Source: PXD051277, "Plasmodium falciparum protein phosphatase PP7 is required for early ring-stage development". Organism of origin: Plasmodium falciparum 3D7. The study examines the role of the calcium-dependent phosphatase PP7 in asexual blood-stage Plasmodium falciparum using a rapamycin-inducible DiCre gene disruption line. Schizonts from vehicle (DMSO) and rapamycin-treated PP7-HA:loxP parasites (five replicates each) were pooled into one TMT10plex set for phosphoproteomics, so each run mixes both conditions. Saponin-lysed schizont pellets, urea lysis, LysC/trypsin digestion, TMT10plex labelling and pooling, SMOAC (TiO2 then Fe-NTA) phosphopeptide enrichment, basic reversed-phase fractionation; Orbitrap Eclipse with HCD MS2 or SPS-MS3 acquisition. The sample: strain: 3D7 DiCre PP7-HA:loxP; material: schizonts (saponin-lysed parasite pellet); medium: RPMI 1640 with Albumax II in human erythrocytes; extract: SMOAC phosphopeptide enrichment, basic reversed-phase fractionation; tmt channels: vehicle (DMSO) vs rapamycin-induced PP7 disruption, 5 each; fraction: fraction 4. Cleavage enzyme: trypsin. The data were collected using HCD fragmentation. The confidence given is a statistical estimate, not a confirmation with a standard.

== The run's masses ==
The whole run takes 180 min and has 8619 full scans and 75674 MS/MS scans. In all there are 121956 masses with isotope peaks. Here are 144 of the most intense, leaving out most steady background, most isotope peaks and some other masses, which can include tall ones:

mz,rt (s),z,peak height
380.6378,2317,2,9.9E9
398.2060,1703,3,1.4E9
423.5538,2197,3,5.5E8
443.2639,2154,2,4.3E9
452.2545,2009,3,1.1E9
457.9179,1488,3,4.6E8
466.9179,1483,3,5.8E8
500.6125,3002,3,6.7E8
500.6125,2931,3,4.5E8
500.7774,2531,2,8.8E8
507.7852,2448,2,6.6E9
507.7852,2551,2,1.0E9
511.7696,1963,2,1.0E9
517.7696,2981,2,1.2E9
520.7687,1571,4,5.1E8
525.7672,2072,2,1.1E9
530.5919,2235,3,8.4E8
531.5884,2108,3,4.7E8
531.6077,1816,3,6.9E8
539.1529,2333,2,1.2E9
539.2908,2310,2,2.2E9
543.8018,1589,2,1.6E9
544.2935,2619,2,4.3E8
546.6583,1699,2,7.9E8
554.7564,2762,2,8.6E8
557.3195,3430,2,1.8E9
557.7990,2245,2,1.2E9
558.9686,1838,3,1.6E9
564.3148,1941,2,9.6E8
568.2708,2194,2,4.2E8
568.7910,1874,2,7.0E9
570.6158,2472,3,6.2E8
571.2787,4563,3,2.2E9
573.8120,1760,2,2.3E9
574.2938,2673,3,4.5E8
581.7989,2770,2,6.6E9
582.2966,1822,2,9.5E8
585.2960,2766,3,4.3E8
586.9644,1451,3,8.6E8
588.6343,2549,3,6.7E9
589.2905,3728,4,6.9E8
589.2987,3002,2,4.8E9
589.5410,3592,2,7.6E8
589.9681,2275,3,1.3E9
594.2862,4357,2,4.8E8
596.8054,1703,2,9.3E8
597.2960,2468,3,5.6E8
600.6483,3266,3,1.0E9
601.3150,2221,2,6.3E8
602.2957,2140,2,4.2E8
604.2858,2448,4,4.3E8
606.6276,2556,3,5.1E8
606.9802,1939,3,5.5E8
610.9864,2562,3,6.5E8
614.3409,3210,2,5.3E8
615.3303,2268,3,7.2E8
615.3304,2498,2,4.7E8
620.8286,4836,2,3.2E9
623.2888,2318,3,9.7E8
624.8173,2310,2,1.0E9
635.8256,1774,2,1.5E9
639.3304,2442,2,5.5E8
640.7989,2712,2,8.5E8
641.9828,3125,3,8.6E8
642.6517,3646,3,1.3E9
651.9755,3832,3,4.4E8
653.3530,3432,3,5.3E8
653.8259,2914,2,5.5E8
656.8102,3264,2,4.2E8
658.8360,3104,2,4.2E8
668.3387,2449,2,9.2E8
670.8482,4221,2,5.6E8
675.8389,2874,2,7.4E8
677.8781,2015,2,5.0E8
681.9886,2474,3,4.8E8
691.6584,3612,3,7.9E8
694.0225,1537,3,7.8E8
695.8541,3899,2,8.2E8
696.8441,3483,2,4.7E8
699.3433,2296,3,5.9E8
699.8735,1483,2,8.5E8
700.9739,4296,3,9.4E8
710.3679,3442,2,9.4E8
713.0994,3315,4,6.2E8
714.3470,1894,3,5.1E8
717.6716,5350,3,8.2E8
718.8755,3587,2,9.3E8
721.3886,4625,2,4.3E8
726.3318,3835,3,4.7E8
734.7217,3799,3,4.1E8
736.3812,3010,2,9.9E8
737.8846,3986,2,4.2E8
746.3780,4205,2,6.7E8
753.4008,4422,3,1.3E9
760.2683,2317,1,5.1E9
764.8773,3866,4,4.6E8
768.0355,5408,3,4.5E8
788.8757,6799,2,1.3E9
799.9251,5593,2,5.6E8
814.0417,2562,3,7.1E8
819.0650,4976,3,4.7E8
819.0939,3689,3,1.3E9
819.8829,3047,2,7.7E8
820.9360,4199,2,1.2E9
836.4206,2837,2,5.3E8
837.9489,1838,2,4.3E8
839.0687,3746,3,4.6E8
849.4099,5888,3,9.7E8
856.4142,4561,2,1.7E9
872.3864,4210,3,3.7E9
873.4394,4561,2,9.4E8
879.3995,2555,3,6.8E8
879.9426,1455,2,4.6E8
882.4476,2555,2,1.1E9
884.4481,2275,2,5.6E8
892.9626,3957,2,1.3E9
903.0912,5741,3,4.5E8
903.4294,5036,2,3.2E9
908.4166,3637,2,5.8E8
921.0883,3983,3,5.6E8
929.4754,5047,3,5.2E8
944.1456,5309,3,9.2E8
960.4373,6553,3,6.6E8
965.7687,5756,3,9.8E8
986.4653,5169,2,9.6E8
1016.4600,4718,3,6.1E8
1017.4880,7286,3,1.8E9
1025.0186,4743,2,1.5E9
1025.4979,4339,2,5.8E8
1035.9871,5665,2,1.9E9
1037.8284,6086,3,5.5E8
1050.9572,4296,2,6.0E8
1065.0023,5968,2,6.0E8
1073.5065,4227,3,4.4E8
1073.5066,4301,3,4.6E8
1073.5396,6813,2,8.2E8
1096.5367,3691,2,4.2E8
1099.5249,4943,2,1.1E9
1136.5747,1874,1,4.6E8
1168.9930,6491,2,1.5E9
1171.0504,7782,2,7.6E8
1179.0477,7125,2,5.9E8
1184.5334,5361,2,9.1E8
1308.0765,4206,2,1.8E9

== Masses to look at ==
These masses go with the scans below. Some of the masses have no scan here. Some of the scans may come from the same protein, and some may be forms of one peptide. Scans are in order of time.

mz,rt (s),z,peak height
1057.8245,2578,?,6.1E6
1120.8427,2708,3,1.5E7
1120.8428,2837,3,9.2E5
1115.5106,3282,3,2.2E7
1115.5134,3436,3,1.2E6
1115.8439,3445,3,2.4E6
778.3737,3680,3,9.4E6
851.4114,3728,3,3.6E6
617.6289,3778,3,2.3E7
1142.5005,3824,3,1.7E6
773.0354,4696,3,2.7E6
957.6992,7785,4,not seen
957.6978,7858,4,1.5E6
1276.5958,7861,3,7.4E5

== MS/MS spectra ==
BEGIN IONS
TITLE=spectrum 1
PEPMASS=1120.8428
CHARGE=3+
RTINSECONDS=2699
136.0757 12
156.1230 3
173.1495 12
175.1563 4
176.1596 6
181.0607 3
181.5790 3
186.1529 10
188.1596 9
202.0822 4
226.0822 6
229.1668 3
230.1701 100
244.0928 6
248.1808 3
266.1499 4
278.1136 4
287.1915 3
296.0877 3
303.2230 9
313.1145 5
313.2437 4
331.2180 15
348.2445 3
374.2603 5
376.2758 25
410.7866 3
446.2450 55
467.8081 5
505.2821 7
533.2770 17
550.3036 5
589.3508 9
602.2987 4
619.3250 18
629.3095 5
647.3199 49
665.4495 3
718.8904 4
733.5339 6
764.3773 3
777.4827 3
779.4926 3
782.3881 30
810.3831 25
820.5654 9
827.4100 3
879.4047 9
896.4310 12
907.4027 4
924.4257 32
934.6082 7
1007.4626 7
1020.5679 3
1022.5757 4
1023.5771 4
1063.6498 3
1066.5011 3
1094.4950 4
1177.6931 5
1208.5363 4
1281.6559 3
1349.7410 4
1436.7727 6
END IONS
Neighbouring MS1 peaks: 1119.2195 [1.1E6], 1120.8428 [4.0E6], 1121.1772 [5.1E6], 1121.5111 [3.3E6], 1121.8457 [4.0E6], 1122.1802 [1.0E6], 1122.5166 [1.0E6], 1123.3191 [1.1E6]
Putative peptide: [TMT6plex]-TDSNYNM[Oxidation]S[Phospho]NENESISGDNENSK[TMT6plex]K[TMT6plex] [65%] / [TMT6plex]-TDSNYNM[Oxidation]SNENES[Phospho]ISGDNENSK[TMT6plex]K[TMT6plex] [35%]
Ion assignments, assuming the first: 136.08 [immonium Y], 202.08 [SN internal], 226.08 [NE-H2O internal], 230.17 [intact tag], 244.09 [NE internal], 278.11 [NY internal], 303.22 [a1], 331.22 [b1], 376.28 [y1], 410.79 [y3++], 446.25 [b2], 467.81 [y4++], 505.28 [a3], 533.28 [b3], 589.35 [y6++], 619.33 [a4], 629.31 [b4-H2O], 647.32 [b4], 718.89 [y9++], 733.53 [y2], 782.39 [a5], 810.38 [b5], 820.57 [y3], 896.43 [a6], 907.40 [b6-NH3], 924.43 [b6], 934.61 [y4], 1007.46 [b7-CH4SO], 1063.65 [y5], 1177.69 [y6], 1349.74 [y8], 1436.77 [y9]

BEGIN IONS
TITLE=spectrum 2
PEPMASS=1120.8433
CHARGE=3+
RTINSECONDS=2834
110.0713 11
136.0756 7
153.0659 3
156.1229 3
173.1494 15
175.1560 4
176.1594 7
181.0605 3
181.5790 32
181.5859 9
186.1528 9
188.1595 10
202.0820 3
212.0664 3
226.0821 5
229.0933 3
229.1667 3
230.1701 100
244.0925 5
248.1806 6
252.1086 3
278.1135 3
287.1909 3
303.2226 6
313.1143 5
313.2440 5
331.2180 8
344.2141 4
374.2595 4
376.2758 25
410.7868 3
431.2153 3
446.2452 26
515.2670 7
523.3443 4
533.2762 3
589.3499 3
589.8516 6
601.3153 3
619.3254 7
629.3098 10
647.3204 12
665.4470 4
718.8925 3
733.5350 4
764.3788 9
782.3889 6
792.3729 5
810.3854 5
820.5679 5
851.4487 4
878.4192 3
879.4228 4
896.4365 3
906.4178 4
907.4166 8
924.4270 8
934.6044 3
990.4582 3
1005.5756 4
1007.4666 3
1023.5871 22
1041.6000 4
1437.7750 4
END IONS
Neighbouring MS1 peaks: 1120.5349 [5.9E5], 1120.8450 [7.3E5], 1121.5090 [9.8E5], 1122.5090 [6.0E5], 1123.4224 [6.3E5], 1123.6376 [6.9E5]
Putative peptide: [TMT6plex]-TDSNYNM[Oxidation]S[Phospho]NENESISGDNENSK[TMT6plex]K[TMT6plex] [55%] / [TMT6plex]-TDSNYNM[Oxidation]SNENES[Phospho]ISGDNENSK[TMT6plex]K[TMT6plex] [35%] / [TMT6plex]-TDSNYNM[Oxidation]SNENESIS[Phospho]GDNENSK[TMT6plex]K[TMT6plex] [5%]
Ion assignments, assuming the first: 136.08 [immonium Y], 230.17 [intact tag], 303.22 [a1], 331.22 [b1], 376.28 [y1], 410.79 [y3++], 446.25 [b2], 515.27 [b3-H2O], 533.28 [b3], 589.35 [y6++], 619.33 [a4], 629.31 [b4-H2O], 647.32 [b4], 718.89 [y9++], 733.54 [y2], 782.39 [a5], 792.37 [b5-H2O], 810.39 [b5], 820.57 [y3], 896.44 [a6], 906.42 [b6-H2O], 924.43 [b6], 934.60 [y4], 1007.47 [b7-CH4SO]

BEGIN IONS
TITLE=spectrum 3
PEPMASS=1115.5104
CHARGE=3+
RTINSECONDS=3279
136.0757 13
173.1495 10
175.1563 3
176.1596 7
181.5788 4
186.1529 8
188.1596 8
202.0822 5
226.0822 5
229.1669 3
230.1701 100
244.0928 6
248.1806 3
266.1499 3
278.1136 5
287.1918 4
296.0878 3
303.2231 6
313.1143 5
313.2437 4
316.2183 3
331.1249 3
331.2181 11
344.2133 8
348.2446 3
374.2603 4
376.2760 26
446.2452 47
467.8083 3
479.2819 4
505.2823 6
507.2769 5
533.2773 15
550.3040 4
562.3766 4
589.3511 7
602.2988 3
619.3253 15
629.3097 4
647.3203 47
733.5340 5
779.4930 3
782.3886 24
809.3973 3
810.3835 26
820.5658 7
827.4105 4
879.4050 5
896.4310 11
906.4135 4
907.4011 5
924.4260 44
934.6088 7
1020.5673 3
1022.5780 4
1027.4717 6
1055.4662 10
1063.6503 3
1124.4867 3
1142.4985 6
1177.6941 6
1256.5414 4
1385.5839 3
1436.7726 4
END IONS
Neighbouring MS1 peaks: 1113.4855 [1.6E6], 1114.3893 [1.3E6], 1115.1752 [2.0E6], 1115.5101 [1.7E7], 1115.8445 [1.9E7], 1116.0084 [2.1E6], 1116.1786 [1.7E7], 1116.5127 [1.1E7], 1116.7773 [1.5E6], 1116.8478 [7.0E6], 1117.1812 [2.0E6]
Putative peptide: [TMT6plex]-TDSNYNMSNENES[Phospho]ISGDNENSK[TMT6plex]K[TMT6plex] [95%]
Ion assignments: 136.08 [immonium Y], 202.08 [SN internal], 226.08 [NE-H2O internal], 230.17 [intact tag], 244.09 [NE internal], 278.11 [NY internal], 303.22 [a1], 313.11 [SNE-H2O internal], 331.12 [SNE internal], 331.22 [b1], 376.28 [y1], 446.25 [b2], 467.81 [y4++], 505.28 [a3], 533.28 [b3], 589.35 [y6++], 619.33 [a4], 629.31 [b4-H2O], 647.32 [b4], 733.53 [y2], 782.39 [a5], 810.38 [b5], 820.57 [y3], 896.43 [a6], 906.41 [b6-H2O], 907.40 [b6-NH3], 924.43 [b6], 934.61 [y4], 1027.47 [a7], 1055.47 [b7], 1063.65 [y5], 1124.49 [b8-H2O], 1142.50 [b8], 1177.69 [y6], 1256.54 [b9], 1385.58 [b10], 1436.77 [y9]

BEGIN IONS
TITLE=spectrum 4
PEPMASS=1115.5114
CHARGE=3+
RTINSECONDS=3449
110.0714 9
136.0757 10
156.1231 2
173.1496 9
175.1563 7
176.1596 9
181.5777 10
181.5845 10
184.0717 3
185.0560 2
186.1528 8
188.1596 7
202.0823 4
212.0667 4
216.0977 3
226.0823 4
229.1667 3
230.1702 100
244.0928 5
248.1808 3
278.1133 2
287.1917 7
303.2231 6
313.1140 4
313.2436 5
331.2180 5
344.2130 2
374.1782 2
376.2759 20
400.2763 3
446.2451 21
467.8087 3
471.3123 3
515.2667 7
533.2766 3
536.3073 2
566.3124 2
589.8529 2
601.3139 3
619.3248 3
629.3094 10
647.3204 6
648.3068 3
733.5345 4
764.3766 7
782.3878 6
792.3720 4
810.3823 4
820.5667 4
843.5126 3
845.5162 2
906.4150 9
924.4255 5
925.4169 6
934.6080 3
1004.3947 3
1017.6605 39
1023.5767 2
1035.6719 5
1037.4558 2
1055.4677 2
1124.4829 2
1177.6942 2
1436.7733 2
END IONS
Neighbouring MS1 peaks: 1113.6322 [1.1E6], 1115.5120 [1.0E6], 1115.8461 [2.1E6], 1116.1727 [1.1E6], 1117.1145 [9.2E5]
Same precursor as scan 3, but 3 min later. A modification may sit on another residue here, which would move the fragments between the two sites. The peaks in common include scan 3's b7, y1, y2, y3, y4, y4++, y6 and y9.
Putative peptide: [TMT6plex]-TDSNYNMS[Phospho]NENESISGDNENSK[TMT6plex]K[TMT6plex] [70%] / [TMT6plex]-TDSNYNMSNENES[Phospho]ISGDNENSK[TMT6plex]K[TMT6plex] [25%]
Ion assignments, assuming the first: 136.08 [immonium Y], 230.17 [intact tag], 303.22 [a1], 331.22 [b1], 376.28 [y1], 446.25 [b2], 467.81 [y4++], 515.27 [b3-H2O], 533.28 [b3], 619.32 [a4], 629.31 [b4-H2O], 647.32 [b4], 733.53 [y2], 782.39 [a5], 792.37 [b5-H2O], 810.38 [b5], 820.57 [y3], 906.42 [b6-H2O], 924.43 [b6], 934.61 [y4], 1037.46 [b7-H2O], 1055.47 [b7], 1124.48 [b8-H3PO4], 1177.69 [y6], 1436.77 [y9]

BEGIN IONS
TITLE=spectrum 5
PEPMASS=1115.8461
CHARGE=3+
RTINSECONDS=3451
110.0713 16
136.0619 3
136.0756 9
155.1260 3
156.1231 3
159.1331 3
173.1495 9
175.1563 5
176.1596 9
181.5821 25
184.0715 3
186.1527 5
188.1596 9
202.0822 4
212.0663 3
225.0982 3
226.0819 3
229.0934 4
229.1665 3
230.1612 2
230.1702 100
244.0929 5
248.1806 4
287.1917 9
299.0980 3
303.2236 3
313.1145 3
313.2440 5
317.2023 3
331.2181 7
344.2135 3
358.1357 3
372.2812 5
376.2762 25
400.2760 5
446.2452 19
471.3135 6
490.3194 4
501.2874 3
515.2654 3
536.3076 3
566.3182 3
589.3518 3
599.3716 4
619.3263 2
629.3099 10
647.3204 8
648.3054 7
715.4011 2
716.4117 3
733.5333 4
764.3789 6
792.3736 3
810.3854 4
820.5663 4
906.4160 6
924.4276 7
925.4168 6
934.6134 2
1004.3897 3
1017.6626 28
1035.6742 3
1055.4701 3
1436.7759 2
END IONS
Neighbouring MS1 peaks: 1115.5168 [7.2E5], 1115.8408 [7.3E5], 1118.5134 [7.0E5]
Putative peptide: [TMT6plex]-TDSNYNMS[Phospho]NENESISGDNENSK[TMT6plex]K[TMT6plex] picked at isotope +1 [60%] / [TMT6plex]-TDSNYNMSNENES[Phospho]ISGDNENSK[TMT6plex]K[TMT6plex] picked at isotope +1 [35%]
Ion assignments, assuming the first: 136.08 [immonium Y], 230.17 [intact tag], 303.22 [a1], 331.22 [b1], 358.14 [NEN internal], 376.28 [y1], 446.25 [b2], 515.27 [b3-H2O], 589.35 [y6++], 619.33 [a4], 629.31 [b4-H2O], 647.32 [b4], 733.53 [y2], 792.37 [b5-H2O], 810.39 [b5], 820.57 [y3], 906.42 [b6-H2O], 924.43 [b6], 934.61 [y4], 1055.47 [b7], 1436.78 [y9]

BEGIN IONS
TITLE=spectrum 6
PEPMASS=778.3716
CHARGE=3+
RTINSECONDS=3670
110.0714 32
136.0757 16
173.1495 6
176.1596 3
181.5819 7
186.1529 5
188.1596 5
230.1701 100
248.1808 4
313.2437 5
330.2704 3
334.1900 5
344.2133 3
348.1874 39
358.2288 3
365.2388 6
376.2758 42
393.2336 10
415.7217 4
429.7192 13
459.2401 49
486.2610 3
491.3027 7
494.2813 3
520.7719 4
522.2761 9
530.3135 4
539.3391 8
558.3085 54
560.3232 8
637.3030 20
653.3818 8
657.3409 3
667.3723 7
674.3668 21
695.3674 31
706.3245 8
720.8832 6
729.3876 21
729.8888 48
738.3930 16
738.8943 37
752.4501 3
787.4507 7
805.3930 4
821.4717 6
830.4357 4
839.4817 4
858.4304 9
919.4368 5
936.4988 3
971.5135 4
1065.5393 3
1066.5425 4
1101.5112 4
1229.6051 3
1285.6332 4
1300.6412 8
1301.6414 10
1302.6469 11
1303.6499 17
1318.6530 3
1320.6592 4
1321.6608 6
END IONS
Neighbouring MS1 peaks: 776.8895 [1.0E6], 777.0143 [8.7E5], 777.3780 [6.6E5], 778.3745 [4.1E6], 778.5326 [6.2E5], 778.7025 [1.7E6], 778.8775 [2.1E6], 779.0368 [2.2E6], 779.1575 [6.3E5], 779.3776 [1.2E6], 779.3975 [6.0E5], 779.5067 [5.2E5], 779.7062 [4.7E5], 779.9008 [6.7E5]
Putative peptide: [TMT6plex]-NDVHYISM[Oxidation]NEINS[Phospho]DK[TMT6plex] [90%]
Ion assignments: 110.07 [immonium H], 136.08 [immonium Y], 230.17 [intact tag], 344.21 [b1], 348.19 [b4++], 376.28 [y1], 429.72 [b5++], 459.24 [b2], 486.26 [b6++], 491.30 [y2], 520.77 [b7-H2O++], 530.31 [a3], 558.31 [b3], 560.32 [y3-H3PO4], 667.37 [a4], 674.37 [y4-H3PO4], 695.37 [b4], 787.45 [y5-H3PO4], 830.44 [a5], 858.43 [b5], 971.51 [b6]

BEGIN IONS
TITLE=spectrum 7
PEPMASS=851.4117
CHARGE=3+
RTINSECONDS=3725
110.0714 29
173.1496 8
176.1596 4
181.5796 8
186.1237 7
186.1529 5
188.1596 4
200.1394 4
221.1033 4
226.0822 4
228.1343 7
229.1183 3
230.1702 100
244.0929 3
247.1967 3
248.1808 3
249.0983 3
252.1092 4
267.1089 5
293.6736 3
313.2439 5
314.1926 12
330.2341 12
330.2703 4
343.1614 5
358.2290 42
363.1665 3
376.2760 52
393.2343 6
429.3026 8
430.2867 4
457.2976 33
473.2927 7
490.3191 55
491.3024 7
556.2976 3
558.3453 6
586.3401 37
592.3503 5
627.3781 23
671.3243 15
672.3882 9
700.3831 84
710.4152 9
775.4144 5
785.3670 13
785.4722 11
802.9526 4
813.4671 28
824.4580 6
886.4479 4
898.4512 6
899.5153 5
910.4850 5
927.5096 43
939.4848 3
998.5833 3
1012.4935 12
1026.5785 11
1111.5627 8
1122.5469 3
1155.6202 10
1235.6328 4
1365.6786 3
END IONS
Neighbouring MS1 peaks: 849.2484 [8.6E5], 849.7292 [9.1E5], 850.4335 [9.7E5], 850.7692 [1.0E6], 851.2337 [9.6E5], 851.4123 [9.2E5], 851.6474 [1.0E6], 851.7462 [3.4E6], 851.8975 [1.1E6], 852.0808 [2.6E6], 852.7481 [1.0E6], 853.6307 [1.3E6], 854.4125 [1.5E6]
Putative peptide: [TMT6plex]-QVENINVEIS[Phospho]NDNM[Oxidation]HNK[TMT6plex] [99%]
Ion assignments: 110.07 [immonium H], 200.14 [NI-CO internal], 226.08 [EN-H2O internal], 228.13 [NI internal], 229.12 [VE internal], 230.17 [intact tag], 244.09 [EN internal], 252.11 [HN internal], 314.19 [y3++], 330.23 [a1], 343.16 [VEN internal], 358.23 [b1], 376.28 [y1], 429.30 [a2], 457.30 [b2], 473.29 [y2-NH3], 490.32 [y2], 558.35 [a3], 586.34 [b3], 627.38 [y3], 672.39 [a4], 700.38 [b4], 710.42 [y4-CH4SO], 785.47 [a5], 813.47 [b5], 824.46 [y5-CH4SO], 899.52 [a6], 910.49 [b6-NH3], 927.51 [b6], 939.48 [y6-CH4SO], 998.58 [a7], 1026.58 [b7], 1155.62 [b8]

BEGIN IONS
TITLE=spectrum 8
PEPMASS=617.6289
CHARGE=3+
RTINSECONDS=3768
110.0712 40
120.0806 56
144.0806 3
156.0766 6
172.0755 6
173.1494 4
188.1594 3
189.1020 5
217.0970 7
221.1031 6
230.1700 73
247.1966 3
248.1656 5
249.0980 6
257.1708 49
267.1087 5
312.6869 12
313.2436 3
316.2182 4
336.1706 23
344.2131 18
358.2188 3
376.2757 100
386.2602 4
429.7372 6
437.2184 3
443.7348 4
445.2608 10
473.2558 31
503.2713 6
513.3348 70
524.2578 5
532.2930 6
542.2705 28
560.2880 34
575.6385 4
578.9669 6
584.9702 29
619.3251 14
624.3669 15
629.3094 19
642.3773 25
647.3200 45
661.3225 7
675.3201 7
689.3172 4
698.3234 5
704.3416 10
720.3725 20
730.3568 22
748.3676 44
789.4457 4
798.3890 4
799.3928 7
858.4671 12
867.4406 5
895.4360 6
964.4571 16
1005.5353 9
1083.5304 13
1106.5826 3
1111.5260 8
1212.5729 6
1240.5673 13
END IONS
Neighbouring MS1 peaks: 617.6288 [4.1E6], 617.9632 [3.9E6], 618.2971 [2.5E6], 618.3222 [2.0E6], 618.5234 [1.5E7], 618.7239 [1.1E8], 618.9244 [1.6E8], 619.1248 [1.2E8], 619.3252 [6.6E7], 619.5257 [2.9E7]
Putative peptide: [TMT6plex]-NESSTFS[Phospho]FEHK[TMT6plex] [99%]
Ion assignments: 110.07 [immonium H], 120.08 [immonium F], 230.17 [intact tag], 249.10 [EH-H2O internal], 257.17 [y2++], 267.11 [EH internal], 312.69 [y3-H2O++], 316.22 [a1], 344.21 [b1], 376.28 [y1], 429.74 [y5-H3PO4++], 445.26 [a2], 473.26 [b2], 503.27 [y6-H3PO4++], 513.33 [y2], 532.29 [a3], 560.29 [b3], 584.97 [prec-H3PO4+++], 619.33 [a4], 624.37 [y3-H2O], 629.31 [b4-H2O], 642.38 [y3], 647.32 [b4], 689.32 [b10-H3PO4++], 720.37 [a5], 730.36 [b5-H2O], 748.37 [b5], 789.45 [y4], 858.47 [y5-H3PO4], 867.44 [a6], 895.44 [b6], 964.46 [b7-H3PO4], 1005.54 [y6-H3PO4], 1106.58 [y7-H3PO4], 1111.53 [b8-H3PO4], 1240.57 [b9-H3PO4]

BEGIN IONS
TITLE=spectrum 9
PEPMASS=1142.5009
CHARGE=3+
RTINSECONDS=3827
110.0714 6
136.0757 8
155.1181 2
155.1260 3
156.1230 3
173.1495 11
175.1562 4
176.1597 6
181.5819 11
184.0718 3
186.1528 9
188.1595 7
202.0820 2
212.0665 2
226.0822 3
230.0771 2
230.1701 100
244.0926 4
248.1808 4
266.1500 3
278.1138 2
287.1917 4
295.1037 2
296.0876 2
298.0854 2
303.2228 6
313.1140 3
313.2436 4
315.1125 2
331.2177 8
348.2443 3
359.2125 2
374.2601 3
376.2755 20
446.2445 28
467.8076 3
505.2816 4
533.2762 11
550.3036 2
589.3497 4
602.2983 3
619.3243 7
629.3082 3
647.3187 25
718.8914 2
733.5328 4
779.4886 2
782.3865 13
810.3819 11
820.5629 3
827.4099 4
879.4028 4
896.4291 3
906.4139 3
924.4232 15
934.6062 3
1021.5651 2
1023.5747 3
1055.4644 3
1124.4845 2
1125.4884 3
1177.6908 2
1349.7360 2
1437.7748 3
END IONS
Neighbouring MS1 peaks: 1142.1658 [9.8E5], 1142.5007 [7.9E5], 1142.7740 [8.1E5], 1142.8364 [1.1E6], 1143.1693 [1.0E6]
Putative peptide: [TMT6plex]-TDSNYNMS[Phospho]NENES[Phospho]ISGDNENSK[TMT6plex]K[TMT6plex] picked at isotope +1 [75%] / [TMT6plex]-TDSNYNMS[Phospho]NENESIS[Phospho]GDNENSK[TMT6plex]K[TMT6plex] picked at isotope +1 [15%] / [TMT6plex]-TDSNYNMSNENES[Phospho]IS[Phospho]GDNENSK[TMT6plex]K[TMT6plex] picked at isotope +1 [5%]
Ion assignments, assuming the first: 136.08 [immonium Y], 230.17 [intact tag], 303.22 [a1], 331.22 [b1], 376.28 [y1], 446.24 [b2], 467.81 [y4++], 505.28 [a3], 533.28 [b3], 589.35 [y6++], 619.32 [a4], 629.31 [b4-H2O], 647.32 [b4], 718.89 [y9++], 733.53 [y2], 782.39 [a5], 810.38 [b5], 820.56 [y3], 896.43 [a6], 906.41 [b6-H2O], 924.42 [b6], 934.61 [y4], 1055.46 [b7], 1124.48 [b8-H3PO4], 1125.49 [b8-H3PO4 isotope], 1177.69 [y6], 1349.74 [y8]

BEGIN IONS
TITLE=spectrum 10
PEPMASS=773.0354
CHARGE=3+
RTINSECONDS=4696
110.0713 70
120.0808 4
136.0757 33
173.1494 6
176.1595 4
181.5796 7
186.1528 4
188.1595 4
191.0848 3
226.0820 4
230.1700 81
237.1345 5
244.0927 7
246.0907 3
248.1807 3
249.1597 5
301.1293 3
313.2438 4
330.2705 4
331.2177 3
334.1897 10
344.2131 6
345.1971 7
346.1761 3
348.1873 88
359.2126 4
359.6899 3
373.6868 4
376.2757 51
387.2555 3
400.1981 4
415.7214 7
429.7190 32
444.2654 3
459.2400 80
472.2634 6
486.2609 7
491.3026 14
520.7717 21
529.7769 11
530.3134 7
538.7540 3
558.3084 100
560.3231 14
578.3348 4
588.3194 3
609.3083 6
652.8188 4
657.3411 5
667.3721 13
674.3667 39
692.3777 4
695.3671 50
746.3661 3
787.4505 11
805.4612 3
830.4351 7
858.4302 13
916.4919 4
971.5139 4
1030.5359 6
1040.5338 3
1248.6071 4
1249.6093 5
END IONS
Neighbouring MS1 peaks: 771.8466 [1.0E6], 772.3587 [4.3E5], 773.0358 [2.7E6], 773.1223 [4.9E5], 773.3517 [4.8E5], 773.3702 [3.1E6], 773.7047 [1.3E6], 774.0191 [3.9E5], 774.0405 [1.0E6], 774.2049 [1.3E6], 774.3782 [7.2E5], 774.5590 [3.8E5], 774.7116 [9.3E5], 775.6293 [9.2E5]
Relative to scan 6, the neutral mass is about 16.01 Da lighter. The peaks in common include that scan's b4, b4++, b5, b5++, b6, b6++, y1 and y2.
Putative peptide: [TMT6plex]-NDVHYISMNEINS[Phospho]DK[TMT6plex] [55%] / [TMT6plex]-NDVHYIS[Phospho]MNEINSDK[TMT6plex] [40%]
Ion assignments, assuming the first: 110.07 [immonium H], 136.08 [immonium Y], 226.08 [NE-H2O internal], 230.17 [intact tag], 237.13 [VH internal], 244.09 [NE internal], 246.09 [MN internal], 301.13 [HY internal], 344.21 [b1], 348.19 [b4++], 376.28 [y1], 400.20 [VHY internal], 429.72 [b5++], 459.24 [b2], 486.26 [b6++], 491.30 [y2], 520.77 [b7-H2O++], 529.78 [b7++], 530.31 [a3], 558.31 [b3], 560.32 [y3-H3PO4], 667.37 [a4], 674.37 [y4-H3PO4], 695.37 [b4], 787.45 [y5-H3PO4], 830.44 [a5], 858.43 [b5], 916.49 [y6-H3PO4], 971.51 [b6], 1030.54 [y7-H3PO4], 1040.53 [b7-H2O], 1248.61 [y9-H3PO4], 1249.61 [y9-H3PO4 isotope]

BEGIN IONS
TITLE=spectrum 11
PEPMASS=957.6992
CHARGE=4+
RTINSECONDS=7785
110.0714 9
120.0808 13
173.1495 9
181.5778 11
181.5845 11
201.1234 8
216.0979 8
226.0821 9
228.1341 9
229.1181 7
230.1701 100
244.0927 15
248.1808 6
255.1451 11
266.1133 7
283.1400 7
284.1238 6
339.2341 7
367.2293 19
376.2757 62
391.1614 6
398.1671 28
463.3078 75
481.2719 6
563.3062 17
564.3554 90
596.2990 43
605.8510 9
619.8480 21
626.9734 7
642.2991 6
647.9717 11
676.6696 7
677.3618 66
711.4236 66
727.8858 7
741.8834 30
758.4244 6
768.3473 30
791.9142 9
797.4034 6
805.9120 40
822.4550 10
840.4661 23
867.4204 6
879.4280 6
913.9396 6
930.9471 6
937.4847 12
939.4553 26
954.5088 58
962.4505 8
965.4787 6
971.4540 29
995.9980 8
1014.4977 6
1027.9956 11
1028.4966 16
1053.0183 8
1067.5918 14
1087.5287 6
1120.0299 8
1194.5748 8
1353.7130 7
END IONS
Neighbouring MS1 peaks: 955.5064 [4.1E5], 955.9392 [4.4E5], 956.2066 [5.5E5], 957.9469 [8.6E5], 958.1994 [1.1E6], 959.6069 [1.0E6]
Putative peptide: [TMT6plex]-HNDGDK[TMT6plex]IDEQM[Oxidation]S[Phospho]DINS[Phospho]VDLINEFTSK[TMT6plex] [99%]
Ion assignments: 110.07 [immonium H], 120.08 [immonium F], 201.12 [ID-CO internal], 216.10 [NE-CO internal], 226.08 [NE-H2O internal], 228.13 [IN internal], 229.12 [ID internal], 230.17 [intact tag], 244.09 [NE internal], 339.23 [a1], 367.23 [b1], 376.28 [y1], 391.16 [NEF internal], 463.31 [y2], 481.27 [b2], 563.31 [b6++], 564.36 [y3], 596.30 [b3], 619.85 [b7++], 677.36 [b8++], 711.42 [y4], 741.88 [b9++], 768.35 [b5], 797.40 [b10-NH3++], 805.91 [b10++], 822.46 [y5-H2O], 840.47 [y5], 879.43 [b11++], 913.94 [b12-H3PO4++], 937.48 [y6-NH3], 954.51 [y6], 971.45 [b13-H3PO4++], 1028.00 [b14-H3PO4++], 1028.50 [b14-H3PO4++ isotope], 1067.59 [y7], 1353.71 [b8]

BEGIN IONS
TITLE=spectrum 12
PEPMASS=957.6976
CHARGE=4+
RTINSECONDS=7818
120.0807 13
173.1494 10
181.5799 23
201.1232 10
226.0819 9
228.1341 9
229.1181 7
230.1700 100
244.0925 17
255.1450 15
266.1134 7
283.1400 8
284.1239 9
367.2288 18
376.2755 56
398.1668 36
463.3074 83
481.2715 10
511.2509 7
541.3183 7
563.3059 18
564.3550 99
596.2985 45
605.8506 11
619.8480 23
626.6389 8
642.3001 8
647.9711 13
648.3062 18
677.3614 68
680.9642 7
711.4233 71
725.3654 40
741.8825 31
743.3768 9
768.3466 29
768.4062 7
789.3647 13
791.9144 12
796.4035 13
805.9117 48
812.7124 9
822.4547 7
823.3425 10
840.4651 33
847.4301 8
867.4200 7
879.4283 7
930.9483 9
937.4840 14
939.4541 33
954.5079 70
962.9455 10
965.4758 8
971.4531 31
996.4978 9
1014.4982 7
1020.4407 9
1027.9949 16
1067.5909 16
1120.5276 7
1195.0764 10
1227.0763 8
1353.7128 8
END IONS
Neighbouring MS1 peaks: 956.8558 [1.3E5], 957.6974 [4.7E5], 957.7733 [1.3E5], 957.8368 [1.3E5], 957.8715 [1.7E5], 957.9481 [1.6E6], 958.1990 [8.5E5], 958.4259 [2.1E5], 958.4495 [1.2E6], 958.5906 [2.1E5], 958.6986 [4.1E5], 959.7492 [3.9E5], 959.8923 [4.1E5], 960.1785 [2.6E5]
Same precursor as scan 11. Shared peaks include that scan's b11++, y1, y2, y3, y4, y5, y6 and y7.
Putative peptide: [TMT6plex]-HNDGDK[TMT6plex]IDEQM[Oxidation]S[Phospho]DINS[Phospho]VDLINEFTSK[TMT6plex] [99%]
Ion assignments: 120.08 [immonium F], 201.12 [ID-CO internal], 226.08 [NE-H2O internal], 228.13 [IN internal], 229.12 [ID internal], 230.17 [intact tag], 244.09 [NE internal], 367.23 [b1], 376.28 [y1], 463.31 [y2], 481.27 [b2], 563.31 [b6++], 564.36 [y3], 596.30 [b3], 619.85 [b7++], 677.36 [b8++], 711.42 [y4], 741.88 [b9++], 768.35 [b5], 805.91 [b10++], 822.45 [y5-H2O], 840.47 [y5], 879.43 [b11++], 937.48 [y6-NH3], 954.51 [y6], 971.45 [b13-H3PO4++], 1020.44 [b13++], 1027.99 [b14-H3PO4++], 1067.59 [y7], 1353.71 [b8]

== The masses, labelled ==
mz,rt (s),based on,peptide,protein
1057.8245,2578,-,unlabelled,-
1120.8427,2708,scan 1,[TMT6plex]-TDSNYNM[Oxidation]S[Phospho]NENESISGDNENSK[TMT6plex]K[TMT6plex] (site uncertain),Serine/threonine-protein phosphatase (C6S3C9)
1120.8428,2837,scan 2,[TMT6plex]-TDSNYNM[Oxidation]S[Phospho]NENESISGDNENSK[TMT6plex]K[TMT6plex] (site uncertain),Serine/threonine-protein phosphatase (C6S3C9)
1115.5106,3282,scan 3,[TMT6plex]-TDSNYNMSNENES[Phospho]ISGDNENSK[TMT6plex]K[TMT6plex],Serine/threonine-protein phosphatase (C6S3C9)
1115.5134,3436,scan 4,[TMT6plex]-TDSNYNMS[Phospho]NENESISGDNENSK[TMT6plex]K[TMT6plex] (site uncertain),Serine/threonine-protein phosphatase (C6S3C9)
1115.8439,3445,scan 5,[TMT6plex]-TDSNYNMS[Phospho]NENESISGDNENSK[TMT6plex]K[TMT6plex] picked at isotope +1 (site uncertain),Serine/threonine-protein phosphatase (C6S3C9)
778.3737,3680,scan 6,[TMT6plex]-NDVHYISM[Oxidation]NEINS[Phospho]DK[TMT6plex],Serine/threonine-protein phosphatase (C6S3C9)
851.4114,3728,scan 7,[TMT6plex]-QVENINVEIS[Phospho]NDNM[Oxidation]HNK[TMT6plex],Serine/threonine-protein phosphatase (C6S3C9)
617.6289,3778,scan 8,[TMT6plex]-NESSTFS[Phospho]FEHK[TMT6plex],Serine/threonine-protein phosphatase (C6S3C9)
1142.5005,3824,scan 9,[TMT6plex]-TDSNYNMS[Phospho]NENES[Phospho]ISGDNENSK[TMT6plex]K[TMT6plex] picked at isotope +1 (site uncertain),Serine/threonine-protein phosphatase (C6S3C9)
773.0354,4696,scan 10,[TMT6plex]-NDVHYISMNEINS[Phospho]DK[TMT6plex] (site uncertain),Serine/threonine-protein phosphatase (C6S3C9)
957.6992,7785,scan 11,[TMT6plex]-HNDGDK[TMT6plex]IDEQM[Oxidation]S[Phospho]DINS[Phospho]VDLINEFTSK[TMT6plex],Serine/threonine-protein phosphatase (C6S3C9)
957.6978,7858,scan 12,[TMT6plex]-HNDGDK[TMT6plex]IDEQM[Oxidation]S[Phospho]DINS[Phospho]VDLINEFTSK[TMT6plex],Serine/threonine-protein phosphatase (C6S3C9)
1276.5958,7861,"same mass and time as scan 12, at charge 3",[TMT6plex]-HNDGDK[TMT6plex]IDEQM[Oxidation]S[Phospho]DINS[Phospho]VDLINEFTSK[TMT6plex],Serine/threonine-protein phosphatase (C6S3C9)

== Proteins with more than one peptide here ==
- Scans 1, 2, 3, 4, 5, 6, 7, 8, 9, 10, 11 and 12: 5 peptides of Serine/threonine-protein phosphatase (PF3D7_1018200, C6S3C9). These scans cover residues 1866-1897, 1911-1921, 2021-2043 and 2060-2085 of its 2166 residues.